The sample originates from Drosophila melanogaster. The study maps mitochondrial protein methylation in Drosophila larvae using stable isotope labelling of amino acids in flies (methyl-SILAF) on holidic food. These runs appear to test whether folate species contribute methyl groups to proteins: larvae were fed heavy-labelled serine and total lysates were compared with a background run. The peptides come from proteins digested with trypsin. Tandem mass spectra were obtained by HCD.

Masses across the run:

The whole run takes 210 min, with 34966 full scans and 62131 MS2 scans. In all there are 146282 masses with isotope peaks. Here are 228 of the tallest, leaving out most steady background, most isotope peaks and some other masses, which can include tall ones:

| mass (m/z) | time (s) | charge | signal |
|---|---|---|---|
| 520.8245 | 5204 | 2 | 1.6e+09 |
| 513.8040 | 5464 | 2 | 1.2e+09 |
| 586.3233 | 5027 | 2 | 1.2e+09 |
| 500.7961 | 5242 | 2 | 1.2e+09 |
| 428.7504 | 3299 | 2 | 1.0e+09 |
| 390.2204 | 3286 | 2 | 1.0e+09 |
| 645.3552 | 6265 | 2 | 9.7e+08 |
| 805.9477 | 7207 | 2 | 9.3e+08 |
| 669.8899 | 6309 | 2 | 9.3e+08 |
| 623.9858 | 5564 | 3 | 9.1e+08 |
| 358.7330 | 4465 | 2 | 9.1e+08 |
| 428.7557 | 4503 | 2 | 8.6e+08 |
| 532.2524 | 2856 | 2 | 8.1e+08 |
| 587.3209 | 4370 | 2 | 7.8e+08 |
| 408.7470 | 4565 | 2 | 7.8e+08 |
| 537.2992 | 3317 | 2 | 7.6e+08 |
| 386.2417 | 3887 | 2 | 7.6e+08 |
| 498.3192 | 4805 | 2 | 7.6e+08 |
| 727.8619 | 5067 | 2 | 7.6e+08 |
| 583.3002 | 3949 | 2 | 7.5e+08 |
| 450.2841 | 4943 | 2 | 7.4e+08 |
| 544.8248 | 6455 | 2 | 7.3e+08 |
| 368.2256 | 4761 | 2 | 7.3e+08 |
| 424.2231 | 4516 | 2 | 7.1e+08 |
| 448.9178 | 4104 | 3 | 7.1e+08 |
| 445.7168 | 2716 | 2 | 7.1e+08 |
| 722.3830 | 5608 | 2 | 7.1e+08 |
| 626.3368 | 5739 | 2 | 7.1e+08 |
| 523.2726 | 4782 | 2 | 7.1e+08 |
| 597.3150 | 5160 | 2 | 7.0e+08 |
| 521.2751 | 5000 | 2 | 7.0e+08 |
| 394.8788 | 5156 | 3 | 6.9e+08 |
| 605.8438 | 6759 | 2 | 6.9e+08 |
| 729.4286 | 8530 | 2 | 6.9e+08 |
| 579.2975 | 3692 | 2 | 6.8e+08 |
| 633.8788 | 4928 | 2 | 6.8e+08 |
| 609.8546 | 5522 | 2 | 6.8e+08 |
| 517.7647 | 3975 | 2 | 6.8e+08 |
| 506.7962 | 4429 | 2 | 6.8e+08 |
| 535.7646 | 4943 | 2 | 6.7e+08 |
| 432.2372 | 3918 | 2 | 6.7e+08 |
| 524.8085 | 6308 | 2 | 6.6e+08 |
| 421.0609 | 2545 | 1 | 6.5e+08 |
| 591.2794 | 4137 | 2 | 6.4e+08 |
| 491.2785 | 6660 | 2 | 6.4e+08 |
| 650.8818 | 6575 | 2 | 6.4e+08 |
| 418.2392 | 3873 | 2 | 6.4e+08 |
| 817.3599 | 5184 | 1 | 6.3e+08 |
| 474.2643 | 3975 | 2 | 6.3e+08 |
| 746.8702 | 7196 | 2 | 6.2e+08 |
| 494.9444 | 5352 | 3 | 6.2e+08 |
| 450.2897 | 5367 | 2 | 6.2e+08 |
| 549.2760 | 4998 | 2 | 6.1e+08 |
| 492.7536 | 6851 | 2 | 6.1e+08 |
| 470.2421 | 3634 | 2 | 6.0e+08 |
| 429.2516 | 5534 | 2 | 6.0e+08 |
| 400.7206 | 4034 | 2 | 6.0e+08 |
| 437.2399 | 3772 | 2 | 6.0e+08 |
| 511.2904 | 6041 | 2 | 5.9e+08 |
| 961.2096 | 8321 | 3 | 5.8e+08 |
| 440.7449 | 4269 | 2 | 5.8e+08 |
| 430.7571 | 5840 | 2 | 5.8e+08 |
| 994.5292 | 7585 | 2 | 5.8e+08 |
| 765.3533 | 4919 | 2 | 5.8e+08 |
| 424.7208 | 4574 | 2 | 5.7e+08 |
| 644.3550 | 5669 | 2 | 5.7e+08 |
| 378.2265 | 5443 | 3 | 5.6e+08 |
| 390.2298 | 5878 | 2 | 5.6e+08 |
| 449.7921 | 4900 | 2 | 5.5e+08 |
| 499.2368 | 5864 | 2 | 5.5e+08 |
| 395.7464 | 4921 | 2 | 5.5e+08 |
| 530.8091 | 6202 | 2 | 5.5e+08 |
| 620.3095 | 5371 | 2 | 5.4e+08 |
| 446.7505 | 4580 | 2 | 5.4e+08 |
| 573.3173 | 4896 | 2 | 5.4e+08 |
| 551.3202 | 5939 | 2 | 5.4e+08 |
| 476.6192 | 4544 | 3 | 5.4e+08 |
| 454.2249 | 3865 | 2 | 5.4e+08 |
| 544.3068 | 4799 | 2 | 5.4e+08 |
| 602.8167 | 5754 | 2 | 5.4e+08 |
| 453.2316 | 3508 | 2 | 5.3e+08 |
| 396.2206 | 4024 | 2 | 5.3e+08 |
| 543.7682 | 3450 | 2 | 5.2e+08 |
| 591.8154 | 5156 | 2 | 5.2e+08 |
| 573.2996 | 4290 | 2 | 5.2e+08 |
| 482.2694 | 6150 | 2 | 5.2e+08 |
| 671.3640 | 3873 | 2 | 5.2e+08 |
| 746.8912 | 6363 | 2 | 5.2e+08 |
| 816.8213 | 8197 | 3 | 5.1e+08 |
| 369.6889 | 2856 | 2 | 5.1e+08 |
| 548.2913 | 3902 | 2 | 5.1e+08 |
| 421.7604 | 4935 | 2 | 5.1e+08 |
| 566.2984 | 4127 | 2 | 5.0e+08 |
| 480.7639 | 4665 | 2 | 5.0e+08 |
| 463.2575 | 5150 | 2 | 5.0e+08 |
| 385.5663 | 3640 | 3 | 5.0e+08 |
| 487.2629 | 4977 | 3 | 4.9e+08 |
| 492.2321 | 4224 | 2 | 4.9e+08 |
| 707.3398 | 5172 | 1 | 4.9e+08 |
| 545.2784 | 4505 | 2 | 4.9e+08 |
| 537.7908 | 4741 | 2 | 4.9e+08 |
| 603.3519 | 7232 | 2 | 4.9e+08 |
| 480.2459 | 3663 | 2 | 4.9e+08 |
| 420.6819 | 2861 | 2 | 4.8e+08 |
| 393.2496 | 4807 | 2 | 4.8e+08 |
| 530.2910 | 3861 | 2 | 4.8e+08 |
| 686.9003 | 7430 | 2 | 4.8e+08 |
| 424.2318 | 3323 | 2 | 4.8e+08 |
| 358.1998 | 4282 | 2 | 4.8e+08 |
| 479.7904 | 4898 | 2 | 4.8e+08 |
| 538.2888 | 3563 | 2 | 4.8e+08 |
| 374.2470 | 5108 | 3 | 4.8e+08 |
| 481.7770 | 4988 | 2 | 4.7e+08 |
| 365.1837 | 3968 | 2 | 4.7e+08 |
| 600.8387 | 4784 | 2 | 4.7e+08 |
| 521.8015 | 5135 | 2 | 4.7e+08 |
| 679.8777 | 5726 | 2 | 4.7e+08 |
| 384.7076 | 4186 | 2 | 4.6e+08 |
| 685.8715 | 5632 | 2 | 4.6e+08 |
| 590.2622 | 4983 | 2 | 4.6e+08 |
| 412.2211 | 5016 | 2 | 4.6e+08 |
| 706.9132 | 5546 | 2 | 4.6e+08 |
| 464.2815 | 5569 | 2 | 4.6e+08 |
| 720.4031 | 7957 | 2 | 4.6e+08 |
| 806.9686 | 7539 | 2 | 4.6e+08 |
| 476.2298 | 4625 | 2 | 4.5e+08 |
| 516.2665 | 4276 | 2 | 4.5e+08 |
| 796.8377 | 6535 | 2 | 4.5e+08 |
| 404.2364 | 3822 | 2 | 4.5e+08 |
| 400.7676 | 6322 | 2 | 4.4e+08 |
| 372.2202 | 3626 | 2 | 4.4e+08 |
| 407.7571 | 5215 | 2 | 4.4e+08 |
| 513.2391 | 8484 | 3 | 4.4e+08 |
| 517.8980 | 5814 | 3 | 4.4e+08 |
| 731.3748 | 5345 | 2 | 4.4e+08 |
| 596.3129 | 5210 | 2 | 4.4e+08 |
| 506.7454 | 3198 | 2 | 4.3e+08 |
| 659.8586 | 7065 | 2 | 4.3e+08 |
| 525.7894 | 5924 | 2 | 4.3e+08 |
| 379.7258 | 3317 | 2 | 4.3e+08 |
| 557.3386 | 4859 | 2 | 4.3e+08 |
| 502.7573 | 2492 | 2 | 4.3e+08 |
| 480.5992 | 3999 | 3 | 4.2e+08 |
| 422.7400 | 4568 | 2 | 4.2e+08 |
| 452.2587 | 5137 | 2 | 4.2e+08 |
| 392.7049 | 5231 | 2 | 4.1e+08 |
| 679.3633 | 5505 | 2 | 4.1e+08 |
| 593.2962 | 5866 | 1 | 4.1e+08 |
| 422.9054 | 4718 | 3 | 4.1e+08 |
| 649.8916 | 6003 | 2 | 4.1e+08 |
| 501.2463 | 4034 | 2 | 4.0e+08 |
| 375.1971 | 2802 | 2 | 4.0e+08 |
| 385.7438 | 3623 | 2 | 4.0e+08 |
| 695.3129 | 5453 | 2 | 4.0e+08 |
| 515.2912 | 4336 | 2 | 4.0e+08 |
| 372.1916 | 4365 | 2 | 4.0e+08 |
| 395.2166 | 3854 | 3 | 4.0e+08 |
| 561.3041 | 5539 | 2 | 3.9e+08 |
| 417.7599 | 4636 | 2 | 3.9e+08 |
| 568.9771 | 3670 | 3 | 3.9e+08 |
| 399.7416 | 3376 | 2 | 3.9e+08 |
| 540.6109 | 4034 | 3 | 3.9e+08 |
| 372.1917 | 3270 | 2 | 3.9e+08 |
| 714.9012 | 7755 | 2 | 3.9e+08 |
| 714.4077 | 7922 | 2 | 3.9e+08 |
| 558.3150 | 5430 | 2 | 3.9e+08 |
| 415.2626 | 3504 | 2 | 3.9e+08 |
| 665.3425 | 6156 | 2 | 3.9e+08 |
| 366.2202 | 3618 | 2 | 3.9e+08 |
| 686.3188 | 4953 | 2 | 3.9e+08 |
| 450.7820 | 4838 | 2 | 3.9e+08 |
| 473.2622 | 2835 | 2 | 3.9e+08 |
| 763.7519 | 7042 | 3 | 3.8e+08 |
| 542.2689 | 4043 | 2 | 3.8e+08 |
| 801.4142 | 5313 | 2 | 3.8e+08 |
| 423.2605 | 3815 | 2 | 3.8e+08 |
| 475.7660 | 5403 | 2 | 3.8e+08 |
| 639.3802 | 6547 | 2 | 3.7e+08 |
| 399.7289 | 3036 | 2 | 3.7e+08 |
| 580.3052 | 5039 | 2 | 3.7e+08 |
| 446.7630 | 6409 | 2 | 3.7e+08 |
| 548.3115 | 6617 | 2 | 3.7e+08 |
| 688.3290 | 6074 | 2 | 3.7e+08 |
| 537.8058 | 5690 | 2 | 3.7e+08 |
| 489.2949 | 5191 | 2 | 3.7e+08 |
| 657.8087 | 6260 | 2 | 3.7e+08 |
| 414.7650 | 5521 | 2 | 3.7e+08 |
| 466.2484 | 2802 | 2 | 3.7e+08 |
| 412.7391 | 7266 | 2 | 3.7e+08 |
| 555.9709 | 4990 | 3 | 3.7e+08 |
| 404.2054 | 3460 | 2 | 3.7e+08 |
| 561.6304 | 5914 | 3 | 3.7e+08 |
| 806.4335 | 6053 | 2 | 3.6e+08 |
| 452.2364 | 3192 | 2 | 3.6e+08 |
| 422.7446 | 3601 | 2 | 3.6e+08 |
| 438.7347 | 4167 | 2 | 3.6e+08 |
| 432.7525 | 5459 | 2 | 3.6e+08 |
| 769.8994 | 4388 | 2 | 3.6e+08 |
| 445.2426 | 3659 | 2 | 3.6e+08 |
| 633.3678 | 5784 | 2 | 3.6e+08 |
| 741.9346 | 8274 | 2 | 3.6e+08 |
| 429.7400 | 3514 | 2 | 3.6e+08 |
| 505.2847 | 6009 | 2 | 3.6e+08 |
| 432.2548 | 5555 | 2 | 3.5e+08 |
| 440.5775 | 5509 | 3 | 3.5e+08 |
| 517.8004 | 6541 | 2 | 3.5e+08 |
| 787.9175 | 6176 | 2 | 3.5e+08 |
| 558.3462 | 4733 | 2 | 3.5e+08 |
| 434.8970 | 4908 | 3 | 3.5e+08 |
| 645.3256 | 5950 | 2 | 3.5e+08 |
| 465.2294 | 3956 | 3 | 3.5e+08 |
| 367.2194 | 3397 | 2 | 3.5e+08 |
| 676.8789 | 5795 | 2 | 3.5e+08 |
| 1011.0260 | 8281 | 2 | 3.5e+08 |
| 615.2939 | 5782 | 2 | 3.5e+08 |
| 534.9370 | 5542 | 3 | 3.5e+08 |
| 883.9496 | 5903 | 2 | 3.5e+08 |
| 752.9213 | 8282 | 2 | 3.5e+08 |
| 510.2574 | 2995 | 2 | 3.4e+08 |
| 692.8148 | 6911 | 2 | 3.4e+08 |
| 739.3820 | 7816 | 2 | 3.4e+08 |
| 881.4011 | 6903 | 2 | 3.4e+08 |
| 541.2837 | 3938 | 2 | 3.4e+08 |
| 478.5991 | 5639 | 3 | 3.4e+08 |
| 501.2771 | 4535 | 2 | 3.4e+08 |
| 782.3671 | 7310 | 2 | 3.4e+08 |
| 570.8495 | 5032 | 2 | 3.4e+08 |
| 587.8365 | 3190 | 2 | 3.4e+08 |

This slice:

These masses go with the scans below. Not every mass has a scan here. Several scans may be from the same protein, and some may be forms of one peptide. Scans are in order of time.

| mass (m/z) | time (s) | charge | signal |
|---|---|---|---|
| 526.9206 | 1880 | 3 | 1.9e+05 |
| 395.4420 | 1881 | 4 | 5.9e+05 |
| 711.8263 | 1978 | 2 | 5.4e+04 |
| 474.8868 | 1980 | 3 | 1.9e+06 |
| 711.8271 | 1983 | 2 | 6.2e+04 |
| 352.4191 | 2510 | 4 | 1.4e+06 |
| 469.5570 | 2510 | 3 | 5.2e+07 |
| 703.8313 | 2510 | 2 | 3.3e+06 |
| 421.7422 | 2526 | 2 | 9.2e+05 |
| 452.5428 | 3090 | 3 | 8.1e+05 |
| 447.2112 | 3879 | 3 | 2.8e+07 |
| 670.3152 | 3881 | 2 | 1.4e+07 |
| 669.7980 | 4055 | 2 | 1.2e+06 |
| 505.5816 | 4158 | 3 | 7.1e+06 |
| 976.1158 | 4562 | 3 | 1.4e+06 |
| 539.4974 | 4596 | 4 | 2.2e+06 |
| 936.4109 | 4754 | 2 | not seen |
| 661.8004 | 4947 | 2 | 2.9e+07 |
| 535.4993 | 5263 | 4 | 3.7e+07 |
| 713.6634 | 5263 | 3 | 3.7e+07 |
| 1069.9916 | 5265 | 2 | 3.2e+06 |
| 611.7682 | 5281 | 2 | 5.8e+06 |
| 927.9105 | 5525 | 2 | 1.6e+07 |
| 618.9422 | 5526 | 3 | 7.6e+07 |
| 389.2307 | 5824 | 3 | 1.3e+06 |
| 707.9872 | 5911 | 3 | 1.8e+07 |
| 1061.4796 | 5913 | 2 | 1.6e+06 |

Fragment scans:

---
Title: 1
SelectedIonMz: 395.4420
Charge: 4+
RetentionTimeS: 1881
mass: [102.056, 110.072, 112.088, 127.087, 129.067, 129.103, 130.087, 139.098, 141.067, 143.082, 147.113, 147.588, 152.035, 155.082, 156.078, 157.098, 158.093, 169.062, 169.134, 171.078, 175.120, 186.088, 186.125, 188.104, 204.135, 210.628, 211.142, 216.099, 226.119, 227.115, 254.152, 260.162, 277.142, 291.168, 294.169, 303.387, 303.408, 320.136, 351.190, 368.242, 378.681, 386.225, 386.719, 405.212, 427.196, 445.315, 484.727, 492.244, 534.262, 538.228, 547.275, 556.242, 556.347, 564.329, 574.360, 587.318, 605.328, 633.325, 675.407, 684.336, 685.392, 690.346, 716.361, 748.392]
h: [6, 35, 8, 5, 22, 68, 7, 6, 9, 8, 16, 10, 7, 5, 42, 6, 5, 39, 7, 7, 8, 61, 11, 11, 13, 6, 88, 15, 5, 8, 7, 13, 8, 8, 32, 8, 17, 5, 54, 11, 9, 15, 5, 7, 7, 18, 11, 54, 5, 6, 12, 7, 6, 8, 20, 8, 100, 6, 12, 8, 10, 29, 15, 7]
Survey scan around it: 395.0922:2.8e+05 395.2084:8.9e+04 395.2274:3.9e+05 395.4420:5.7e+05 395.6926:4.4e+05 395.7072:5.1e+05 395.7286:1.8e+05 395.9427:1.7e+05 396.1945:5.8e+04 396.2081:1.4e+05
Matched peaks: 156.078 y_1, 227.115 y_2, 427.196 y_4, 556.242 y_5, 684.336 y_6, 294.169 b_2, 147.588 b_2 2+, 351.190 b_3, 748.392 b_8, 538.228 y_5-H2O, 277.142 b_2-NH3, 254.152 int(GPV), 102.056 imm. E, 110.072 imm. H, 112.088 imm. R-NH3
Peptide call: RHGPVGSGM[Oxidation]KEEAAH
Match confidence: 0.99
From: NADH dehydrogenase [ubiquinone] 1 beta subcomplex subunit 10 (ND-PDSW, Q9VQR2)
Probable co-eluting peptide: GQLSNSGK/2 at m/z 395.71, with 147.113 y_1, 186.088 b_2, 204.135 y_2, 291.168 y_3, 405.212 y_4, 492.244 y_5, 605.328 y_6

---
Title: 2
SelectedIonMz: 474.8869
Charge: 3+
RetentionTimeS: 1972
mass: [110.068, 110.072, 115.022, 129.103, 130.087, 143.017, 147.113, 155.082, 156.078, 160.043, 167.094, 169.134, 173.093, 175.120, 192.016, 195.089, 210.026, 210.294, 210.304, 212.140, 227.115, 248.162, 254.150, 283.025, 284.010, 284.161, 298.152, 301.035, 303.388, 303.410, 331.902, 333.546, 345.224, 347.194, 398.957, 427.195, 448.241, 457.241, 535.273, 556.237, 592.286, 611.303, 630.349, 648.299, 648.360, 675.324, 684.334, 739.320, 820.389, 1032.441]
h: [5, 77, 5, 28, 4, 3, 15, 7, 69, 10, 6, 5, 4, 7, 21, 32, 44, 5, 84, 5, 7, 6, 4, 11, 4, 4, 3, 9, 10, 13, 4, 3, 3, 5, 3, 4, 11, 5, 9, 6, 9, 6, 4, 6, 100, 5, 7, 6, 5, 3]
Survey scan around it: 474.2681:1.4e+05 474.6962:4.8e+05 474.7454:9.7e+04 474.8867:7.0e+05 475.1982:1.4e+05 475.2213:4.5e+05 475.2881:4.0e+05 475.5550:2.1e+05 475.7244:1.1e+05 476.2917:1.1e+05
Compared with scan 1, the neutral mass is about 156.10 Da lighter. Recurring here: that scan's y_1, y_2, y_4, y_5 and y_6. Moved by the same mass: scan 1's b_3 to 195.089 (b_2 here), b_8 to 592.286 (b_7 here).
Matched peaks: 156.078 y_1, 227.115 y_2, 298.152 y_3, 427.195 y_4, 556.237 y_5, 684.334 y_6, 1032.441 y_10, 195.089 b_2, 592.286 b_7, 739.320 b_8, 675.324 b_8-CH4SO, 167.094 a_2, 254.150 int(GPV), 110.072 imm. H
Peptide call: HGPVGSGM[Oxidation]KEEAAH
Match confidence: 0.99
From: NADH dehydrogenase [ubiquinone] 1 beta subcomplex subunit 10 (ND-PDSW, Q9VQR2)

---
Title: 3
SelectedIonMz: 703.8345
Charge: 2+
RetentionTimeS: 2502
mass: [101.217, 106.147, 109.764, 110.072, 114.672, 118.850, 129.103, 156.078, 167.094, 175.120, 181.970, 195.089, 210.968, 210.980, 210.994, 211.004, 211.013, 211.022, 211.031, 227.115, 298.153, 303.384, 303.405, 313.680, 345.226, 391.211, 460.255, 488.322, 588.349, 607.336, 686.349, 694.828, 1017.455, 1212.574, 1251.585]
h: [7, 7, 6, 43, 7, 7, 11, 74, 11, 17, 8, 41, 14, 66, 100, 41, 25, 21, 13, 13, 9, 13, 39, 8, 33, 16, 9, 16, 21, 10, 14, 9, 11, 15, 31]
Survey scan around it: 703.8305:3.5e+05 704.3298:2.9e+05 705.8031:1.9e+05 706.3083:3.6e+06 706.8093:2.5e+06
Compared with scan 2, this peptide measures about 15.98 Da lighter. Recurring here: that scan's b_2, y_1, y_2 and y_3.
Matched peaks: 156.078 y_1, 227.115 y_2, 298.153 y_3, 1212.574 y_12, 195.089 b_2, 391.211 b_4, 1251.585 b_13, 167.094 a_2, 694.828 p-H2O 2+, 110.072 imm. H
Peptide call: HGPVGSGMKEEAAH
Match confidence: 0.90
From: NADH dehydrogenase [ubiquinone] 1 beta subcomplex subunit 10 (ND-PDSW, Q9VQR2)

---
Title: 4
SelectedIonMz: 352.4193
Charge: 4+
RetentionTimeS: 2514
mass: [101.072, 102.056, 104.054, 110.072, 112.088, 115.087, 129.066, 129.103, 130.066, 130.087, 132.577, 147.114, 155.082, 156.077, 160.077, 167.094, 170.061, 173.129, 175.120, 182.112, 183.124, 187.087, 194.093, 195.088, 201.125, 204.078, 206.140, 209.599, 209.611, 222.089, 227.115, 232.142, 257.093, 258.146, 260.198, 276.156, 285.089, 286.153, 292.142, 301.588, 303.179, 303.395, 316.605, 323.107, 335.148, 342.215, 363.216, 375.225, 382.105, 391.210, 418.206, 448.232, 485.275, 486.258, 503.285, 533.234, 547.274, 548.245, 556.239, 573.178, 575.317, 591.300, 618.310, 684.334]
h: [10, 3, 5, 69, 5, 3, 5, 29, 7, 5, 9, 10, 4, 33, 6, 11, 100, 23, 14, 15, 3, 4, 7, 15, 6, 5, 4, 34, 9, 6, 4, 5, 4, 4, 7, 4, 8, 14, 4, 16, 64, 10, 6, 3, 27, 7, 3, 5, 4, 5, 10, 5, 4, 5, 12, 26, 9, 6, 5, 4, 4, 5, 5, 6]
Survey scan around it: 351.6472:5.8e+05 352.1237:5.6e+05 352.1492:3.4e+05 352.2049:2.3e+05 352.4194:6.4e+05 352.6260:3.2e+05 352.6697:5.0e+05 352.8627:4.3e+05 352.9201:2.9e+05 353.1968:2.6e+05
Same neutral mass as scan 3, in a different charge state and at about the same time. Shared peaks include scan 3's b_2, b_4, y_1 and y_2.
Matched peaks: 156.077 y_1, 227.115 y_2, 556.239 y_5, 684.334 y_6, 195.088 b_2, 292.142 b_3, 391.210 b_4, 448.232 b_5, 167.094 a_2, 363.216 a_4, 102.056 imm. E, 104.054 imm. M, 110.072 imm. H
Peptide call: HGPVGSGMKEEAAH
Match confidence: 0.99
From: NADH dehydrogenase [ubiquinone] 1 beta subcomplex subunit 10 (ND-PDSW, Q9VQR2)

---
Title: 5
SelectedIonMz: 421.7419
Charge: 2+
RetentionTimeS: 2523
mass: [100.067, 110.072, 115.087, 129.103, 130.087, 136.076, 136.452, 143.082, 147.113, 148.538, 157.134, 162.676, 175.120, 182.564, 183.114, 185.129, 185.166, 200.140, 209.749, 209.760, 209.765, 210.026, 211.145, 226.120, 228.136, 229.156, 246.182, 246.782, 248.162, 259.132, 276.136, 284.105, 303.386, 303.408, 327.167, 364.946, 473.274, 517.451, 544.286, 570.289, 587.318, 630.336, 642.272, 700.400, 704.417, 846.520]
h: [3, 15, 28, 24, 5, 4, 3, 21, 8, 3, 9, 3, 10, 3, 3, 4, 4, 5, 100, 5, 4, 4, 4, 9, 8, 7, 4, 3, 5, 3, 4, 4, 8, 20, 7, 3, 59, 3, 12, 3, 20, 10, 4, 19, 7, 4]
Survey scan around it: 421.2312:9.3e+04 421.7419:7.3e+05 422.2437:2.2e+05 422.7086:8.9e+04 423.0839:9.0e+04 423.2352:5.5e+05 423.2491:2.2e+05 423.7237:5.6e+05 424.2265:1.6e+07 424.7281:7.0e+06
Matched peaks: 147.113 y_1, 248.162 y_2, 473.274 y_4, 587.318 y_5, 700.400 y_6, 143.082 b_2, 129.103 y_1-H2O, 130.087 y_1-NH3, 228.136 y_4-H2O 2+, 570.289 y_5-NH3, 115.087 a_2, 327.167 int(PQT)
Peptide call: AALNPQTK
Match confidence: 0.99
From: GH07914p (BG:DS00941.11, Q961T9)

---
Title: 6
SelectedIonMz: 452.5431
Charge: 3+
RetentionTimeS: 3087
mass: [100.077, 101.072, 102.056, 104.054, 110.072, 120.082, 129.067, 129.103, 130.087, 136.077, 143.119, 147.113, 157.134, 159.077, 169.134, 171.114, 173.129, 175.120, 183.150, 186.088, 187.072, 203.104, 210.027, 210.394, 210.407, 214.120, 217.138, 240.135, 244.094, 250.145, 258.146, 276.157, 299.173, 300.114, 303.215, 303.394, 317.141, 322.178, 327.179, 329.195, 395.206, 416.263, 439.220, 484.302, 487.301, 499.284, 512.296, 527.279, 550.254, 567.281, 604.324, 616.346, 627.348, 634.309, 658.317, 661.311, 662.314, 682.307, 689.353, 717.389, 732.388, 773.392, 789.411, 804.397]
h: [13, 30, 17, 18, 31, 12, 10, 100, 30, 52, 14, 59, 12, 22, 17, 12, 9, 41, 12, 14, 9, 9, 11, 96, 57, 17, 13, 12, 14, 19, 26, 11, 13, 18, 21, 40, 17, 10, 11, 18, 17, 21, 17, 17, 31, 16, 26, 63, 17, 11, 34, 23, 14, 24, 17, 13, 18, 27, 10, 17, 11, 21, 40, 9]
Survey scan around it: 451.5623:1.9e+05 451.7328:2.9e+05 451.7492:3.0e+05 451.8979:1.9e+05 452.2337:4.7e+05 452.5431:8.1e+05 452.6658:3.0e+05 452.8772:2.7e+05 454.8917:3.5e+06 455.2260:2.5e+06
Matched peaks: 147.113 y_1, 276.157 y_2, 439.220 y_3, 567.281 y_4, 682.307 y_5, 317.141 b_2, 527.279 b_4, 129.103 y_1-H2O, 130.087 y_1-NH3, 258.146 y_2-H2O, 550.254 y_4-NH3, 300.114 b_2-NH3, 499.284 a_4, 101.072 imm. Q, 102.056 imm. E, 104.054 imm. M, 136.077 imm. Y
Peptide call: C[Carbamidomethyl]RPLM[Oxidation]DQYEK
Match confidence: 0.99
From: NADH dehydrogenase [ubiquinone] 1 beta subcomplex subunit 10 (ND-PDSW, Q9VQR2)

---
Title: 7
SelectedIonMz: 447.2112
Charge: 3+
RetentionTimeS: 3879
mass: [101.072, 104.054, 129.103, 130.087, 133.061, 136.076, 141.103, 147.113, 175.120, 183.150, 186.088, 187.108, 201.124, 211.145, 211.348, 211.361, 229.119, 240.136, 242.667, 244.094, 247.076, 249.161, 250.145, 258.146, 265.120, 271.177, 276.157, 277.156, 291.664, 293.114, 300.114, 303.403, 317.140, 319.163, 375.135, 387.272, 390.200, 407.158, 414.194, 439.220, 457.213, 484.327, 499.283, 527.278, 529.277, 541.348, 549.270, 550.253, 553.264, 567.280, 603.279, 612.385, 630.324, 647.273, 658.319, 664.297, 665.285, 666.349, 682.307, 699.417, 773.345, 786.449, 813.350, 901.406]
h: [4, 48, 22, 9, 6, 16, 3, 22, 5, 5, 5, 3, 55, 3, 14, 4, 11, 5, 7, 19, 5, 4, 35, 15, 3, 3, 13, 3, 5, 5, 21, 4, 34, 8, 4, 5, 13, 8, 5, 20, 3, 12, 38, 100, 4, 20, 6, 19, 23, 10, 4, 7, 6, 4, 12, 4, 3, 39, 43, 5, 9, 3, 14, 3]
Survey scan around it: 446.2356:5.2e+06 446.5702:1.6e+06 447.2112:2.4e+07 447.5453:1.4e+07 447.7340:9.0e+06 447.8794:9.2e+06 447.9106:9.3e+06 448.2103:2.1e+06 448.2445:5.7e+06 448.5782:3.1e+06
Compared with scan 6, this peptide measures about 16.00 Da lighter. Shared peaks include that scan's b_2, b_4, y_1, y_2, y_3, y_4 and y_5.
Matched peaks: 147.113 y_1, 276.157 y_2, 439.220 y_3, 567.280 y_4, 682.307 y_5, 813.350 y_6, 317.140 b_2, 414.194 b_3, 527.278 b_4, 658.319 b_5, 773.345 b_6, 901.406 b_7, 129.103 y_1-H2O, 130.087 y_1-NH3, 258.146 y_2-H2O, 549.270 y_4-H2O, 550.253 y_4-NH3, 664.297 y_5-H2O, 665.285 y_5-NH3, 300.114 b_2-NH3, 499.283 a_4, 630.324 a_5, 183.150 int(PL-CO), 211.145 int(PL), 244.094 int(DQ), 247.076 int(MD), 265.120 int(YE-CO), 293.114 int(YE), 375.135 int(MDQ), 407.158 int(DQY), 457.213 int(PLMD), 101.072 imm. Q, 104.054 imm. M, 136.076 imm. Y
Peptide call: C[Carbamidomethyl]RPLMDQYEK
Match confidence: 0.99
From: NADH dehydrogenase [ubiquinone] 1 beta subcomplex subunit 10 (ND-PDSW, Q9VQR2)
Probable co-eluting peptide: ANTPATSSAGPVLR/3 at m/z 447.91, with 175.120 y_1, 186.088 b_2, 387.272 y_3, 484.327 y_4, 541.348 y_5, 612.385 y_6, 699.417 y_7, 786.449 y_8

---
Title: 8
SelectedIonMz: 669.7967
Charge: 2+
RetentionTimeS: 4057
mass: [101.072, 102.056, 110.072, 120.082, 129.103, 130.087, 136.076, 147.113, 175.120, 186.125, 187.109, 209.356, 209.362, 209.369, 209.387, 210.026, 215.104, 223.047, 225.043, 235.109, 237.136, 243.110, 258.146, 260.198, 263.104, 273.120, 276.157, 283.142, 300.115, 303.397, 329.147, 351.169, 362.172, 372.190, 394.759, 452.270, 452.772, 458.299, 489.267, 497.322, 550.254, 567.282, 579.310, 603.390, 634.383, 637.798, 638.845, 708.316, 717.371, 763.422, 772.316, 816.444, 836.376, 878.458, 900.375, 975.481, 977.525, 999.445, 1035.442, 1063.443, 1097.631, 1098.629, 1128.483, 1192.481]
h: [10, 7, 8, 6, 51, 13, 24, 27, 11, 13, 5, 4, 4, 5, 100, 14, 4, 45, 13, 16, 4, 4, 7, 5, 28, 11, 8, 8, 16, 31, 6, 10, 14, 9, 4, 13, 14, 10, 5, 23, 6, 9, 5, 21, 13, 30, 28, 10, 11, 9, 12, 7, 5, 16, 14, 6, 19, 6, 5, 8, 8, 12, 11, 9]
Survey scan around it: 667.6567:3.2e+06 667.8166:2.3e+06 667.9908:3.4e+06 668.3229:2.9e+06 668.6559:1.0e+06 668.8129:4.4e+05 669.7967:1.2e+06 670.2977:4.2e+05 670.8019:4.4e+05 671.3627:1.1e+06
Relative to scan 6, the neutral mass is about 17.03 Da lighter. Shared peaks include scan 6's y_1, y_2 and y_4. Shifted by that mass: that scan's b_2 to 300.115.
Matched peaks: 147.113 y_1, 276.157 y_2, 567.282 y_4, 300.115 b_2, 329.147 b_5 2+, 772.316 b_6, 900.375 b_7, 1063.443 b_8, 1192.481 b_9, 129.103 y_1-H2O, 130.087 y_1-NH3, 258.146 y_2-H2O, 550.254 y_4-NH3, 975.481 y_8-CH4SO, 708.316 b_6-CH4SO, 836.376 b_7-CH4SO, 999.445 b_8-CH4SO, 1128.483 b_9-CH4SO, 1035.442 a_8, 637.798 p-CH4SO 2+, 101.072 imm. Q, 102.056 imm. E, 136.076 imm. Y
Peptide call: C[Pyro-carbamidomethyl]RPLM[Oxidation]DQYEK
Match confidence: 0.75
Could also be: none of these - 0.25
From: NADH dehydrogenase [ubiquinone] 1 beta subcomplex subunit 10 (ND-PDSW, Q9VQR2), if the peptide is right

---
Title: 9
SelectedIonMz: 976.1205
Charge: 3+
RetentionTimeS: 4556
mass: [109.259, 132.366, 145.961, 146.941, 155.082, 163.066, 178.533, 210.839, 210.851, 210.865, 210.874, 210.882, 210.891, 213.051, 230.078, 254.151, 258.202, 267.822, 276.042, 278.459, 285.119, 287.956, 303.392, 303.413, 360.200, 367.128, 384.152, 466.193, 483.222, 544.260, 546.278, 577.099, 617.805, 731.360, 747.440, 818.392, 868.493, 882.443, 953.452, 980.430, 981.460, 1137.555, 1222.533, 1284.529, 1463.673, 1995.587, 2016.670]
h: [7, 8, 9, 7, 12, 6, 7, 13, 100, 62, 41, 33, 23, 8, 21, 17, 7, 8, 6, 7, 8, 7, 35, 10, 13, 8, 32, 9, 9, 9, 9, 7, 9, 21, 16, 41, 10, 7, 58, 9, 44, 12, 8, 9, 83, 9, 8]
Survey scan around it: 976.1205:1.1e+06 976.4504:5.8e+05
Matched peaks: -
Peptide call: no reliable match

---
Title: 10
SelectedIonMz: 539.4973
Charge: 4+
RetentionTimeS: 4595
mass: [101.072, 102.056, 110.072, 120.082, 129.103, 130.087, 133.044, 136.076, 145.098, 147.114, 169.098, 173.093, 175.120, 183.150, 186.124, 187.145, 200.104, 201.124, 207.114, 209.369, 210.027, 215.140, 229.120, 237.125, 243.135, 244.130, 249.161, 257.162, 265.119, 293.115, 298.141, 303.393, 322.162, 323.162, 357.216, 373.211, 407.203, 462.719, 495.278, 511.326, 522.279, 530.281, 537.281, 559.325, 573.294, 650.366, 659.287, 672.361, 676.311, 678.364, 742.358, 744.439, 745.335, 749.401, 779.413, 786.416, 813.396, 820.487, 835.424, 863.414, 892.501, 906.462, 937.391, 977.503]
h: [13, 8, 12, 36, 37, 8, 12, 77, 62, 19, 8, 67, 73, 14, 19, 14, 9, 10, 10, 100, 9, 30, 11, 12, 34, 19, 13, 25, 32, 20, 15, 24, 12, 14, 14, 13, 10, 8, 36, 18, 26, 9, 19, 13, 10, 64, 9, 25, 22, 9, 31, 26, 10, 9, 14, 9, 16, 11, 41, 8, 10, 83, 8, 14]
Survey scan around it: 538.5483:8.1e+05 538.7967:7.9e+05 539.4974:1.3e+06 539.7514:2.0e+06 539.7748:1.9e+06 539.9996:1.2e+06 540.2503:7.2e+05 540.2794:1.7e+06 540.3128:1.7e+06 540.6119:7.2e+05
Matched peaks: 147.114 y_1, 530.281 y_4, 742.358 y_6, 813.396 y_7, 407.203 y_7 2+, 676.311 b_5, 937.391 b_7, 129.103 y_1-H2O, 130.087 y_1-NH3, 678.364 y_6-CH4SO, 749.401 y_7-CH4SO, 462.719 y_8-H2O 2+, 659.287 b_5-NH3, 101.072 a_1, 102.056 imm. E, 110.072 imm. H, 120.082 imm. F, 133.044 imm. C(cam), 136.076 imm. Y
Peptide call: QRFEDC[Carbamidomethyl]TLYEAPDHM[Oxidation]VK
Match confidence: 0.90
From: NADH dehydrogenase [ubiquinone] 1 beta subcomplex subunit 10 (ND-PDSW, Q9VQR2)

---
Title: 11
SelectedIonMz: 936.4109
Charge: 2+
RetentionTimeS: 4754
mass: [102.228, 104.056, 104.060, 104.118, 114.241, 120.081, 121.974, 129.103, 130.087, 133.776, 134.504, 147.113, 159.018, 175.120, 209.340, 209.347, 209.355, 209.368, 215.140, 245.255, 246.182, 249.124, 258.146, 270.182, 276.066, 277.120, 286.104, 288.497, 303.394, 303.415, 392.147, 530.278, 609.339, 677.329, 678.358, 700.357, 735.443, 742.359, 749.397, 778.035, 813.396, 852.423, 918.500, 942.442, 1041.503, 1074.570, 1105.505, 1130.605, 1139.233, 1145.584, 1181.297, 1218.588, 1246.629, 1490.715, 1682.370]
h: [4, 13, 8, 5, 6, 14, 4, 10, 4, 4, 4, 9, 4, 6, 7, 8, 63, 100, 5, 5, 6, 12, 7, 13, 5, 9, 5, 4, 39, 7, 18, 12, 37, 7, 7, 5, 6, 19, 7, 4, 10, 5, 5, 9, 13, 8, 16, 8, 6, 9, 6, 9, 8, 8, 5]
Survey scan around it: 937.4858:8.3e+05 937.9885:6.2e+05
Matched peaks: 147.113 y_1, 246.182 y_2, 530.278 y_4, 742.359 y_6, 813.396 y_7, 942.442 y_8, 1105.505 y_9, 1218.588 y_10, 277.120 b_2, 392.147 b_3, 129.103 y_1-H2O, 130.087 y_1-NH3, 678.358 y_6-CH4SO, 749.397 y_7-CH4SO, 1041.503 y_9-CH4SO, 249.124 a_2, 104.056 imm. M, 120.081 imm. F
Peptide call: FEDC[Carbamidomethyl]TLYEAPDHM[Oxidation]VK as its M+1 isotope
Match confidence: 0.98
From: NADH dehydrogenase [ubiquinone] 1 beta subcomplex subunit 10 (ND-PDSW, Q9VQR2)

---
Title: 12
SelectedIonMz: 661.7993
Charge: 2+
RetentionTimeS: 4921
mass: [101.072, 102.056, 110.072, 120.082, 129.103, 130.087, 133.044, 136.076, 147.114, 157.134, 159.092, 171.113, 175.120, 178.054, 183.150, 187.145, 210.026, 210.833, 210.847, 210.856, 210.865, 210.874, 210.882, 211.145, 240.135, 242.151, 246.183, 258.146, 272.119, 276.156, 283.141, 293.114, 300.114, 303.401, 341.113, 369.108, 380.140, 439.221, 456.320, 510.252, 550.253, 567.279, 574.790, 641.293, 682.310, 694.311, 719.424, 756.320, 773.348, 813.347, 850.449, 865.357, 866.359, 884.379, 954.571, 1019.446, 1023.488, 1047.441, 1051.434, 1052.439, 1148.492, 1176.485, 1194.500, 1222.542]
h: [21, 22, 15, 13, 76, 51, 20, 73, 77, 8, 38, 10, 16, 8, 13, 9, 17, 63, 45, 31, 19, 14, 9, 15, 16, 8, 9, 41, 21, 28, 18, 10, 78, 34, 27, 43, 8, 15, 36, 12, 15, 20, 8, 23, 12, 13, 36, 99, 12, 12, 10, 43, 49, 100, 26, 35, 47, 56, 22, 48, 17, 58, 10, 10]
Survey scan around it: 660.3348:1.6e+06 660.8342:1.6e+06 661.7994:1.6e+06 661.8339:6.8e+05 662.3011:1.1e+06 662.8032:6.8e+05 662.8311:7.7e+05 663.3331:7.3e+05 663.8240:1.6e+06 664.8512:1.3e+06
Compared with scan 7, this peptide measures about 17.03 Da lighter. The peaks in common include scan 7's y_1, y_2, y_3, y_4, y_5 and y_6. Moved by the same mass: that scan's b_2 to 300.114, b_4 to 510.252, b_5 to 641.293, b_6 to 756.320, b_7 to 884.379.
Matched peaks: 147.114 y_1, 276.156 y_2, 439.221 y_3, 567.279 y_4, 682.310 y_5, 813.347 y_6, 1023.488 y_8, 300.114 b_2, 510.252 b_4, 641.293 b_5, 756.320 b_6, 884.379 b_7, 1047.441 b_8, 1176.485 b_9, 129.103 y_1-H2O, 130.087 y_1-NH3, 258.146 y_2-H2O, 550.253 y_4-NH3, 380.140 b_3-NH3, 272.119 a_2, 1019.446 a_8, 1148.492 a_9, 183.150 int(PL-CO), 211.145 int(PL), 293.114 int(YE), 101.072 imm. Q, 102.056 imm. E, 136.076 imm. Y
Peptide call: C[Pyro-carbamidomethyl]RPLMDQYEK
Match confidence: 0.75
Could also be: none of these - 0.25
From: NADH dehydrogenase [ubiquinone] 1 beta subcomplex subunit 10 (ND-PDSW, Q9VQR2), if the peptide is right

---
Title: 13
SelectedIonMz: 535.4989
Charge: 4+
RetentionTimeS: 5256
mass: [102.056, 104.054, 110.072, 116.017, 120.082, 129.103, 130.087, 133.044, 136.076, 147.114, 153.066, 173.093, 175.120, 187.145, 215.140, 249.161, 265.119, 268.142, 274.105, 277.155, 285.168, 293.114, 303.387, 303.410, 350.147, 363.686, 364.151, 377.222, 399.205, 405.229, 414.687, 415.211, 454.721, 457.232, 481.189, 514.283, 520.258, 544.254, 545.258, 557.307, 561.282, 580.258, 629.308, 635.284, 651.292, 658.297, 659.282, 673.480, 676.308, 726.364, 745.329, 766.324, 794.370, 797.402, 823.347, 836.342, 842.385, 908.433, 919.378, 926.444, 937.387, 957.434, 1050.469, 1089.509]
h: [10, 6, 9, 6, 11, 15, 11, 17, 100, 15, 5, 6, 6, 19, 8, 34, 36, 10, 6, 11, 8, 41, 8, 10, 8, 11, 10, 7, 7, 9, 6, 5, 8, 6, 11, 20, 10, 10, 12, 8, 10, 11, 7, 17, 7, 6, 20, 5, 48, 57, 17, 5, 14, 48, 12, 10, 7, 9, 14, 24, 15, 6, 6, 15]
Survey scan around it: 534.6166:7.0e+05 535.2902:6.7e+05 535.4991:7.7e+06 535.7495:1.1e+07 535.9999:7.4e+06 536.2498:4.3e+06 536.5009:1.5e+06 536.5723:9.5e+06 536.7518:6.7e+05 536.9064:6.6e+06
Compared with scan 10, the neutral mass is about 15.99 Da lighter. The peaks in common include that scan's b_5, b_7 and y_1. Shifted by that mass, divided by the ion's charge: scan 10's y_4 to 514.283, y_6 to 726.364, y_7 to 797.402, y_7 2+ to 399.205.
Matched peaks: 147.114 y_1, 377.222 y_3, 514.283 y_4, 629.308 y_5, 726.364 y_6, 363.686 y_6 2+, 797.402 y_7, 399.205 y_7 2+, 926.444 y_8, 1089.509 y_9, 545.258 y_9 2+, 285.168 b_2, 561.282 b_4, 676.308 b_5, 836.342 b_6, 937.387 b_7, 1050.469 b_8, 129.103 y_1-H2O, 130.087 y_1-NH3, 908.433 y_8-H2O, 454.721 y_8-H2O 2+, 268.142 b_2-NH3, 415.211 b_3-NH3, 544.254 b_4-NH3, 658.297 b_5-H2O, 659.282 b_5-NH3, 919.378 b_7-H2O, 187.145 int(TL-CO), 215.140 int(TL), 249.161 int(LY-CO), 265.119 int(YE-CO), 277.155 int(LY), 293.114 int(YE), 350.147 int(PDH), 364.151 int(YEA), 481.189 int(PDHM), 580.258 int(PDHMV), 102.056 imm. E, 104.054 imm. M, 110.072 imm. H, 120.082 imm. F, 133.044 imm. C(cam), 136.076 imm. Y
Peptide call: QRFEDC[Carbamidomethyl]TLYEAPDHMVK
Match confidence: 0.99
From: NADH dehydrogenase [ubiquinone] 1 beta subcomplex subunit 10 (ND-PDSW, Q9VQR2)

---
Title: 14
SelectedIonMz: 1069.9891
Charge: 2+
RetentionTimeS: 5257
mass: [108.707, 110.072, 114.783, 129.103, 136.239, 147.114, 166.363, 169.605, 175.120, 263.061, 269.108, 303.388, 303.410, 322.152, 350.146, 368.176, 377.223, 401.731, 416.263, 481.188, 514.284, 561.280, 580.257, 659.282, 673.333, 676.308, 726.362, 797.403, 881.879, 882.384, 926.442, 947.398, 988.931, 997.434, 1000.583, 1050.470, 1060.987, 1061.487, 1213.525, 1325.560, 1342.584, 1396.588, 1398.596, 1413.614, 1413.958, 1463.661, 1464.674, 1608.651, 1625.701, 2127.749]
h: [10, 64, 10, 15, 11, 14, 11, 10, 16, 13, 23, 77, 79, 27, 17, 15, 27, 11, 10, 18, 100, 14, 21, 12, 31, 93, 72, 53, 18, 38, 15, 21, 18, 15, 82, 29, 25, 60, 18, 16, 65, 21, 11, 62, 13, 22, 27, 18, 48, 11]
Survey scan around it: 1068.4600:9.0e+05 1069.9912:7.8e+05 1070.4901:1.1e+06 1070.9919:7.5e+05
Same neutral mass as scan 13, at another charge and at about the same time. Shared peaks include that scan's b_5, b_8, y_1, y_3, y_4, y_6, y_7 and y_8.
Matched peaks: 147.114 y_1, 377.223 y_3, 514.284 y_4, 726.362 y_6, 797.403 y_7, 926.442 y_8, 1463.661 y_12, 561.280 b_4, 676.308 b_5, 1050.470 b_8, 1213.525 b_9, 1342.584 b_10, 1413.614 b_11, 1625.701 b_13, 881.879 b_14 2+, 947.398 b_15 2+, 129.103 y_1-H2O, 997.434 y_16-NH3 2+, 659.282 b_5-NH3, 1325.560 b_10-NH3, 1396.588 b_11-NH3, 1608.651 b_13-NH3, 1060.987 p-H2O 2+, 1061.487 p-NH3 2+, 269.108 int(HM), 350.146 int(PDH), 368.176 int(HMV), 481.188 int(PDHM), 580.257 int(PDHMV), 110.072 imm. H, 882.384 b_14 2+ isotope, 1464.674 y_12 isotope
Peptide call: QRFEDC[Carbamidomethyl]TLYEAPDHMVK
Match confidence: 0.99
From: NADH dehydrogenase [ubiquinone] 1 beta subcomplex subunit 10 (ND-PDSW, Q9VQR2)

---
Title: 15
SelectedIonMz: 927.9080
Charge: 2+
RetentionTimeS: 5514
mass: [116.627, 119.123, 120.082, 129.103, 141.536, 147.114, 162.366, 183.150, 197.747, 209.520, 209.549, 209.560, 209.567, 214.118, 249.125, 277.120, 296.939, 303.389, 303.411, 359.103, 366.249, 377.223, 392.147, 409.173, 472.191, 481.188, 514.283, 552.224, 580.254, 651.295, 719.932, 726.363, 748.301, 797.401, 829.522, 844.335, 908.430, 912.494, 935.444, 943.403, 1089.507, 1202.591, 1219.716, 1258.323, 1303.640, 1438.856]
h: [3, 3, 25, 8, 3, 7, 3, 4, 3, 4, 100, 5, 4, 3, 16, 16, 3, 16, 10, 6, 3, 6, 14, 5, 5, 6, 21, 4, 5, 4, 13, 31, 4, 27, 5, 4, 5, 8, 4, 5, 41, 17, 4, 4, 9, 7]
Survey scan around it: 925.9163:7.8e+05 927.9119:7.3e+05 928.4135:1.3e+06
Relative to scan 14, this peptide measures about 284.16 Da lighter. The peaks in common include that scan's y_1, y_3, y_4, y_6 and y_7. Moved by the same mass: scan 14's b_4 to 277.120 (b_2 here), b_5 to 392.147 (b_3 here).
Matched peaks: 147.114 y_1, 377.223 y_3, 514.283 y_4, 726.363 y_6, 797.401 y_7, 1089.507 y_9, 1202.591 y_10, 1303.640 y_11, 277.120 b_2, 392.147 b_3, 129.103 y_1-H2O, 908.430 y_8-H2O, 748.301 b_6-H2O, 249.125 a_2, 481.188 int(PDHM), 580.254 int(PDHMV), 120.082 imm. F
Peptide call: FEDC[Carbamidomethyl]TLYEAPDHMVK
Match confidence: 0.99
From: NADH dehydrogenase [ubiquinone] 1 beta subcomplex subunit 10 (ND-PDSW, Q9VQR2)

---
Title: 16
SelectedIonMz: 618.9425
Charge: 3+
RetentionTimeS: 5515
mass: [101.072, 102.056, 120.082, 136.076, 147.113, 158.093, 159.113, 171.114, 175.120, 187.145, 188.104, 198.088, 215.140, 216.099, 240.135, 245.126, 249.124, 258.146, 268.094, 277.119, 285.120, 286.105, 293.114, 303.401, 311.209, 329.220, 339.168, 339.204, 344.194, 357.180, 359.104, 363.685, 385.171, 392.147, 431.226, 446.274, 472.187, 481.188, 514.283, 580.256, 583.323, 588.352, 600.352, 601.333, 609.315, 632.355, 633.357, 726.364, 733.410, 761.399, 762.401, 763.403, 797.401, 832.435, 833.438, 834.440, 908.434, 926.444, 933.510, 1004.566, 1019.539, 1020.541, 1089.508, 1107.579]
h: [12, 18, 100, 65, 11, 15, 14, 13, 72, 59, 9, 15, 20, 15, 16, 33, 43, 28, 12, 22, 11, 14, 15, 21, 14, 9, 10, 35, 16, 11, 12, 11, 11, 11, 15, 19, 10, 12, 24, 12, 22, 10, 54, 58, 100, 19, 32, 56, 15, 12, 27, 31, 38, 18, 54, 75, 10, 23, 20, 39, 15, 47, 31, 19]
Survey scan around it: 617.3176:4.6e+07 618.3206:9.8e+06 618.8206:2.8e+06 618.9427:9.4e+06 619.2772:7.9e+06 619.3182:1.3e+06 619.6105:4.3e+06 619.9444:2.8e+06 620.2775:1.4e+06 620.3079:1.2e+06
Same neutral mass as scan 15, in a different charge state and at about the same time. The peaks in common include that scan's b_2, b_3, y_1, y_4, y_6, y_7 and y_9.
Matched peaks: 147.113 y_1, 514.283 y_4, 726.364 y_6, 363.685 y_6 2+, 797.401 y_7, 926.444 y_8, 1089.508 y_9, 277.119 b_2, 392.147 b_3, 908.434 y_8-H2O, 249.124 a_2, 481.188 int(PDHM), 580.256 int(PDHMV), 102.056 imm. E, 120.082 imm. F, 136.076 imm. Y
Peptide call: FEDC[Carbamidomethyl]TLYEAPDHMVK
Match confidence: 0.99
From: NADH dehydrogenase [ubiquinone] 1 beta subcomplex subunit 10 (ND-PDSW, Q9VQR2)

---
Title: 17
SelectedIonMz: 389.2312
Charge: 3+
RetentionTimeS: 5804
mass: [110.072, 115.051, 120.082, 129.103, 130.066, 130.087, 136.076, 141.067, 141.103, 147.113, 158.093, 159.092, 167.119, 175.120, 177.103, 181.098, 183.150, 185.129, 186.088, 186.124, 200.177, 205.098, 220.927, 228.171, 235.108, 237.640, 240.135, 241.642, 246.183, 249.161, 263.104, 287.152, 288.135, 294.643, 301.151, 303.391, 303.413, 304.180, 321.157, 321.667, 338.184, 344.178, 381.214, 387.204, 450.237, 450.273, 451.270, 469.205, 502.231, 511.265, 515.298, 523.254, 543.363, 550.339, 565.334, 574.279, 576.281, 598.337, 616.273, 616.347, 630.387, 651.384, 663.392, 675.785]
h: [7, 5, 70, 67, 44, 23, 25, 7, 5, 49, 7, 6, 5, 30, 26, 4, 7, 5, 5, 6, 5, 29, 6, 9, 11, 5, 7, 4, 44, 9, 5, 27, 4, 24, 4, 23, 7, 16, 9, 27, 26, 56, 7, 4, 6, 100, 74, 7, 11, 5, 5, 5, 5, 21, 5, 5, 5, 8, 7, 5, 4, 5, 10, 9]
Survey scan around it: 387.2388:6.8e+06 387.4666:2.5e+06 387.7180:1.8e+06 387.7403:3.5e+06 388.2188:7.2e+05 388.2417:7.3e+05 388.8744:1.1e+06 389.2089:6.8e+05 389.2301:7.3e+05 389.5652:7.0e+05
Matched peaks: 175.120 y_1, 338.184 y_2, 451.270 y_3, 550.339 y_4, 651.384 y_5, 228.171 b_2, 515.298 b_4, 616.347 b_5, 158.093 y_1-NH3, 321.157 y_2-NH3, 598.337 b_5-H2O, 200.177 a_2, 387.204 int(VTW), 136.076 imm. Y, 159.092 imm. W
Peptide call: KVTWTVLYR
Match confidence: 0.99
From: Large ribosomal subunit protein eL24 (RpL24, Q9VJY6)

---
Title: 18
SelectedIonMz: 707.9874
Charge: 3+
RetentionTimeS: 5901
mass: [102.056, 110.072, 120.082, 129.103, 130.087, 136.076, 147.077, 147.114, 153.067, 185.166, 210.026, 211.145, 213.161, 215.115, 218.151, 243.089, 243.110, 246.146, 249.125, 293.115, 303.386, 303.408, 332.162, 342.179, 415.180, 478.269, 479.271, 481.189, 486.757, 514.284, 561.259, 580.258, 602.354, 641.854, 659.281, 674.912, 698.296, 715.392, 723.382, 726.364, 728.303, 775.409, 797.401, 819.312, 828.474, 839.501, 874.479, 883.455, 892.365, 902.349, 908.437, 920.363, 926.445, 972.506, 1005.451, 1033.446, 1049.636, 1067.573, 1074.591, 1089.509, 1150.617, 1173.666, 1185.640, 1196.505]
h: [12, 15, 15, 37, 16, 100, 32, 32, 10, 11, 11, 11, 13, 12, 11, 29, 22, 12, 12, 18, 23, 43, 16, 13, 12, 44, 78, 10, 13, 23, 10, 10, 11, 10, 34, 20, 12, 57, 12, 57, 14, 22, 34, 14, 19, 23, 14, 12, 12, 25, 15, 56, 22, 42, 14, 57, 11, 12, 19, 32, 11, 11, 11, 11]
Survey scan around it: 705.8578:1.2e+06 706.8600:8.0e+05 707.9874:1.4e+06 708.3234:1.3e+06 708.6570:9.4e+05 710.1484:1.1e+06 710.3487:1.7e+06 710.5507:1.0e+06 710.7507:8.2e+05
Against scan 14, this peptide measures about 17.02 Da lighter. Shared peaks include that scan's y_1, y_4, y_6, y_7 and y_8. Moved by the same mass: that scan's b_5 to 659.281, b_8 to 1033.446, b_9 to 1196.505.
Matched peaks: 147.114 y_1, 514.284 y_4, 726.364 y_6, 797.401 y_7, 926.445 y_8, 1089.509 y_9, 659.281 b_5, 819.312 b_6, 920.363 b_7, 1033.446 b_8, 1196.505 b_9, 129.103 y_1-H2O, 130.087 y_1-NH3, 908.437 y_8-H2O, 902.349 b_7-H2O, 892.365 a_7, 1005.451 a_8, 481.189 int(PDHM), 580.258 int(PDHMV), 102.056 imm. E, 110.072 imm. H, 120.082 imm. F, 136.076 imm. Y
Peptide call: [Gln->pyro-Glu]-QRFEDC[Carbamidomethyl]TLYEAPDHMVK
Match confidence: 0.99
From: NADH dehydrogenase [ubiquinone] 1 beta subcomplex subunit 10 (ND-PDSW, Q9VQR2)

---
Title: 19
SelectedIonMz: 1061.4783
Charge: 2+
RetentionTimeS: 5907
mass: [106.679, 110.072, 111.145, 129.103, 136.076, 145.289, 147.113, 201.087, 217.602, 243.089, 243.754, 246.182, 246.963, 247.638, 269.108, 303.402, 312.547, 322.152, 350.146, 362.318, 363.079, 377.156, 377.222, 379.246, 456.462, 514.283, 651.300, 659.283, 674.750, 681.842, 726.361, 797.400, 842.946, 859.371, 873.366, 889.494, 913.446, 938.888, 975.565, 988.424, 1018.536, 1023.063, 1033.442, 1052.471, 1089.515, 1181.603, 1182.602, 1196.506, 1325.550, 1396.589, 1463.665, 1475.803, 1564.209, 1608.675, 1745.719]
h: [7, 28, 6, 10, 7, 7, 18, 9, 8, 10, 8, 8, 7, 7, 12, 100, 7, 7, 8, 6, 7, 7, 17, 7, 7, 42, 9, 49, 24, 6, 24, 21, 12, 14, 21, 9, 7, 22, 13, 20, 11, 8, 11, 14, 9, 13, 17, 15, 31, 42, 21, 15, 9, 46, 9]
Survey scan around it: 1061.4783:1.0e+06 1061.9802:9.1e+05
Same neutral mass as scan 18, in a different charge state and at about the same time. Recurring here: scan 18's b_5, b_8, b_9, y_1, y_4, y_6, y_7 and y_9.
Matched peaks: 147.113 y_1, 246.182 y_2, 377.222 y_3, 514.283 y_4, 726.361 y_6, 797.400 y_7, 1089.515 y_9, 1463.665 y_12, 659.283 b_5, 1033.442 b_8, 1196.506 b_9, 1325.550 b_10, 1396.589 b_11, 1608.675 b_13, 1745.719 b_14, 873.366 b_14 2+, 938.888 b_15 2+, 988.424 b_16 2+, 129.103 y_1-H2O, 1052.471 p-H2O 2+, 201.087 int(EA), 269.108 int(HM), 350.146 int(PDH), 110.072 imm. H, 136.076 imm. Y
Peptide call: [Gln->pyro-Glu]-QRFEDC[Carbamidomethyl]TLYEAPDHMVK
Match confidence: 0.99
From: NADH dehydrogenase [ubiquinone] 1 beta subcomplex subunit 10 (ND-PDSW, Q9VQR2)

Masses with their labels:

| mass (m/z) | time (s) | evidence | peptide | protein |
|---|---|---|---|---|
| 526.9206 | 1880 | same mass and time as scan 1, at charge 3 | RHGPVGSGM[Oxidation]KEEAAH | ND-PDSW |
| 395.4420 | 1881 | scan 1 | RHGPVGSGM[Oxidation]KEEAAH | ND-PDSW |
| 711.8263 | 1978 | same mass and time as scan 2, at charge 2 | HGPVGSGM[Oxidation]KEEAAH | ND-PDSW |
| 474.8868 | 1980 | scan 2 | HGPVGSGM[Oxidation]KEEAAH | ND-PDSW |
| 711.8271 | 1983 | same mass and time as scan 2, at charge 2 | HGPVGSGM[Oxidation]KEEAAH | ND-PDSW |
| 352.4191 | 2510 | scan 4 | HGPVGSGMKEEAAH | ND-PDSW |
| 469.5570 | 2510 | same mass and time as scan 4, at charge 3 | HGPVGSGMKEEAAH | ND-PDSW |
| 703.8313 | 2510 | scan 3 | HGPVGSGMKEEAAH | ND-PDSW |
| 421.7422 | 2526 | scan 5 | AALNPQTK | GH07914p (Q961T9) |
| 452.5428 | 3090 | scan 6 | C[Carbamidomethyl]RPLM[Oxidation]DQYEK | ND-PDSW |
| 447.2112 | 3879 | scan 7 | C[Carbamidomethyl]RPLMDQYEK | ND-PDSW |
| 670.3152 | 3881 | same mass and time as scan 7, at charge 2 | C[Carbamidomethyl]RPLMDQYEK | ND-PDSW |
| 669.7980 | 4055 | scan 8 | C[Pyro-carbamidomethyl]RPLM[Oxidation]DQYEK (uncertain) | ND-PDSW, if the peptide is right |
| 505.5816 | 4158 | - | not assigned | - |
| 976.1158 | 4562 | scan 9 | not assigned | - |
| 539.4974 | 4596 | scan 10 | QRFEDC[Carbamidomethyl]TLYEAPDHM[Oxidation]VK | ND-PDSW |
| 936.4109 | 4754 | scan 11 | FEDC[Carbamidomethyl]TLYEAPDHM[Oxidation]VK as its M+1 isotope | ND-PDSW |
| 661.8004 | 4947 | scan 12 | C[Pyro-carbamidomethyl]RPLMDQYEK (uncertain) | ND-PDSW, if the peptide is right |
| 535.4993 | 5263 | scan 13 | QRFEDC[Carbamidomethyl]TLYEAPDHMVK | ND-PDSW |
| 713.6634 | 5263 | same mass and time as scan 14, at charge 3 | QRFEDC[Carbamidomethyl]TLYEAPDHMVK | ND-PDSW |
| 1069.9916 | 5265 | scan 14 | QRFEDC[Carbamidomethyl]TLYEAPDHMVK | ND-PDSW |
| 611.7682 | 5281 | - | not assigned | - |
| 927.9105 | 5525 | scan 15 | FEDC[Carbamidomethyl]TLYEAPDHMVK | ND-PDSW |
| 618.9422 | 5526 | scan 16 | FEDC[Carbamidomethyl]TLYEAPDHMVK | ND-PDSW |
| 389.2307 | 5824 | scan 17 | KVTWTVLYR | RpL24 |
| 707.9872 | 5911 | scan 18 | [Gln->pyro-Glu]-QRFEDC[Carbamidomethyl]TLYEAPDHMVK | ND-PDSW |
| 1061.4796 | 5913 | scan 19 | [Gln->pyro-Glu]-QRFEDC[Carbamidomethyl]TLYEAPDHMVK | ND-PDSW |

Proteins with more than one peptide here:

- Scans 1, 2, 3, 4, 6, 7, 10, 11, 13, 14, 15, 16, 18 and 19: 5 peptides of NADH dehydrogenase [ubiquinone] 1 beta subcomplex subunit 10 (ND-PDSW, Q9VQR2). These scans cover residues 85-111 and 145-159 of its 159 residues. Scans 8 and 12 may belong here too.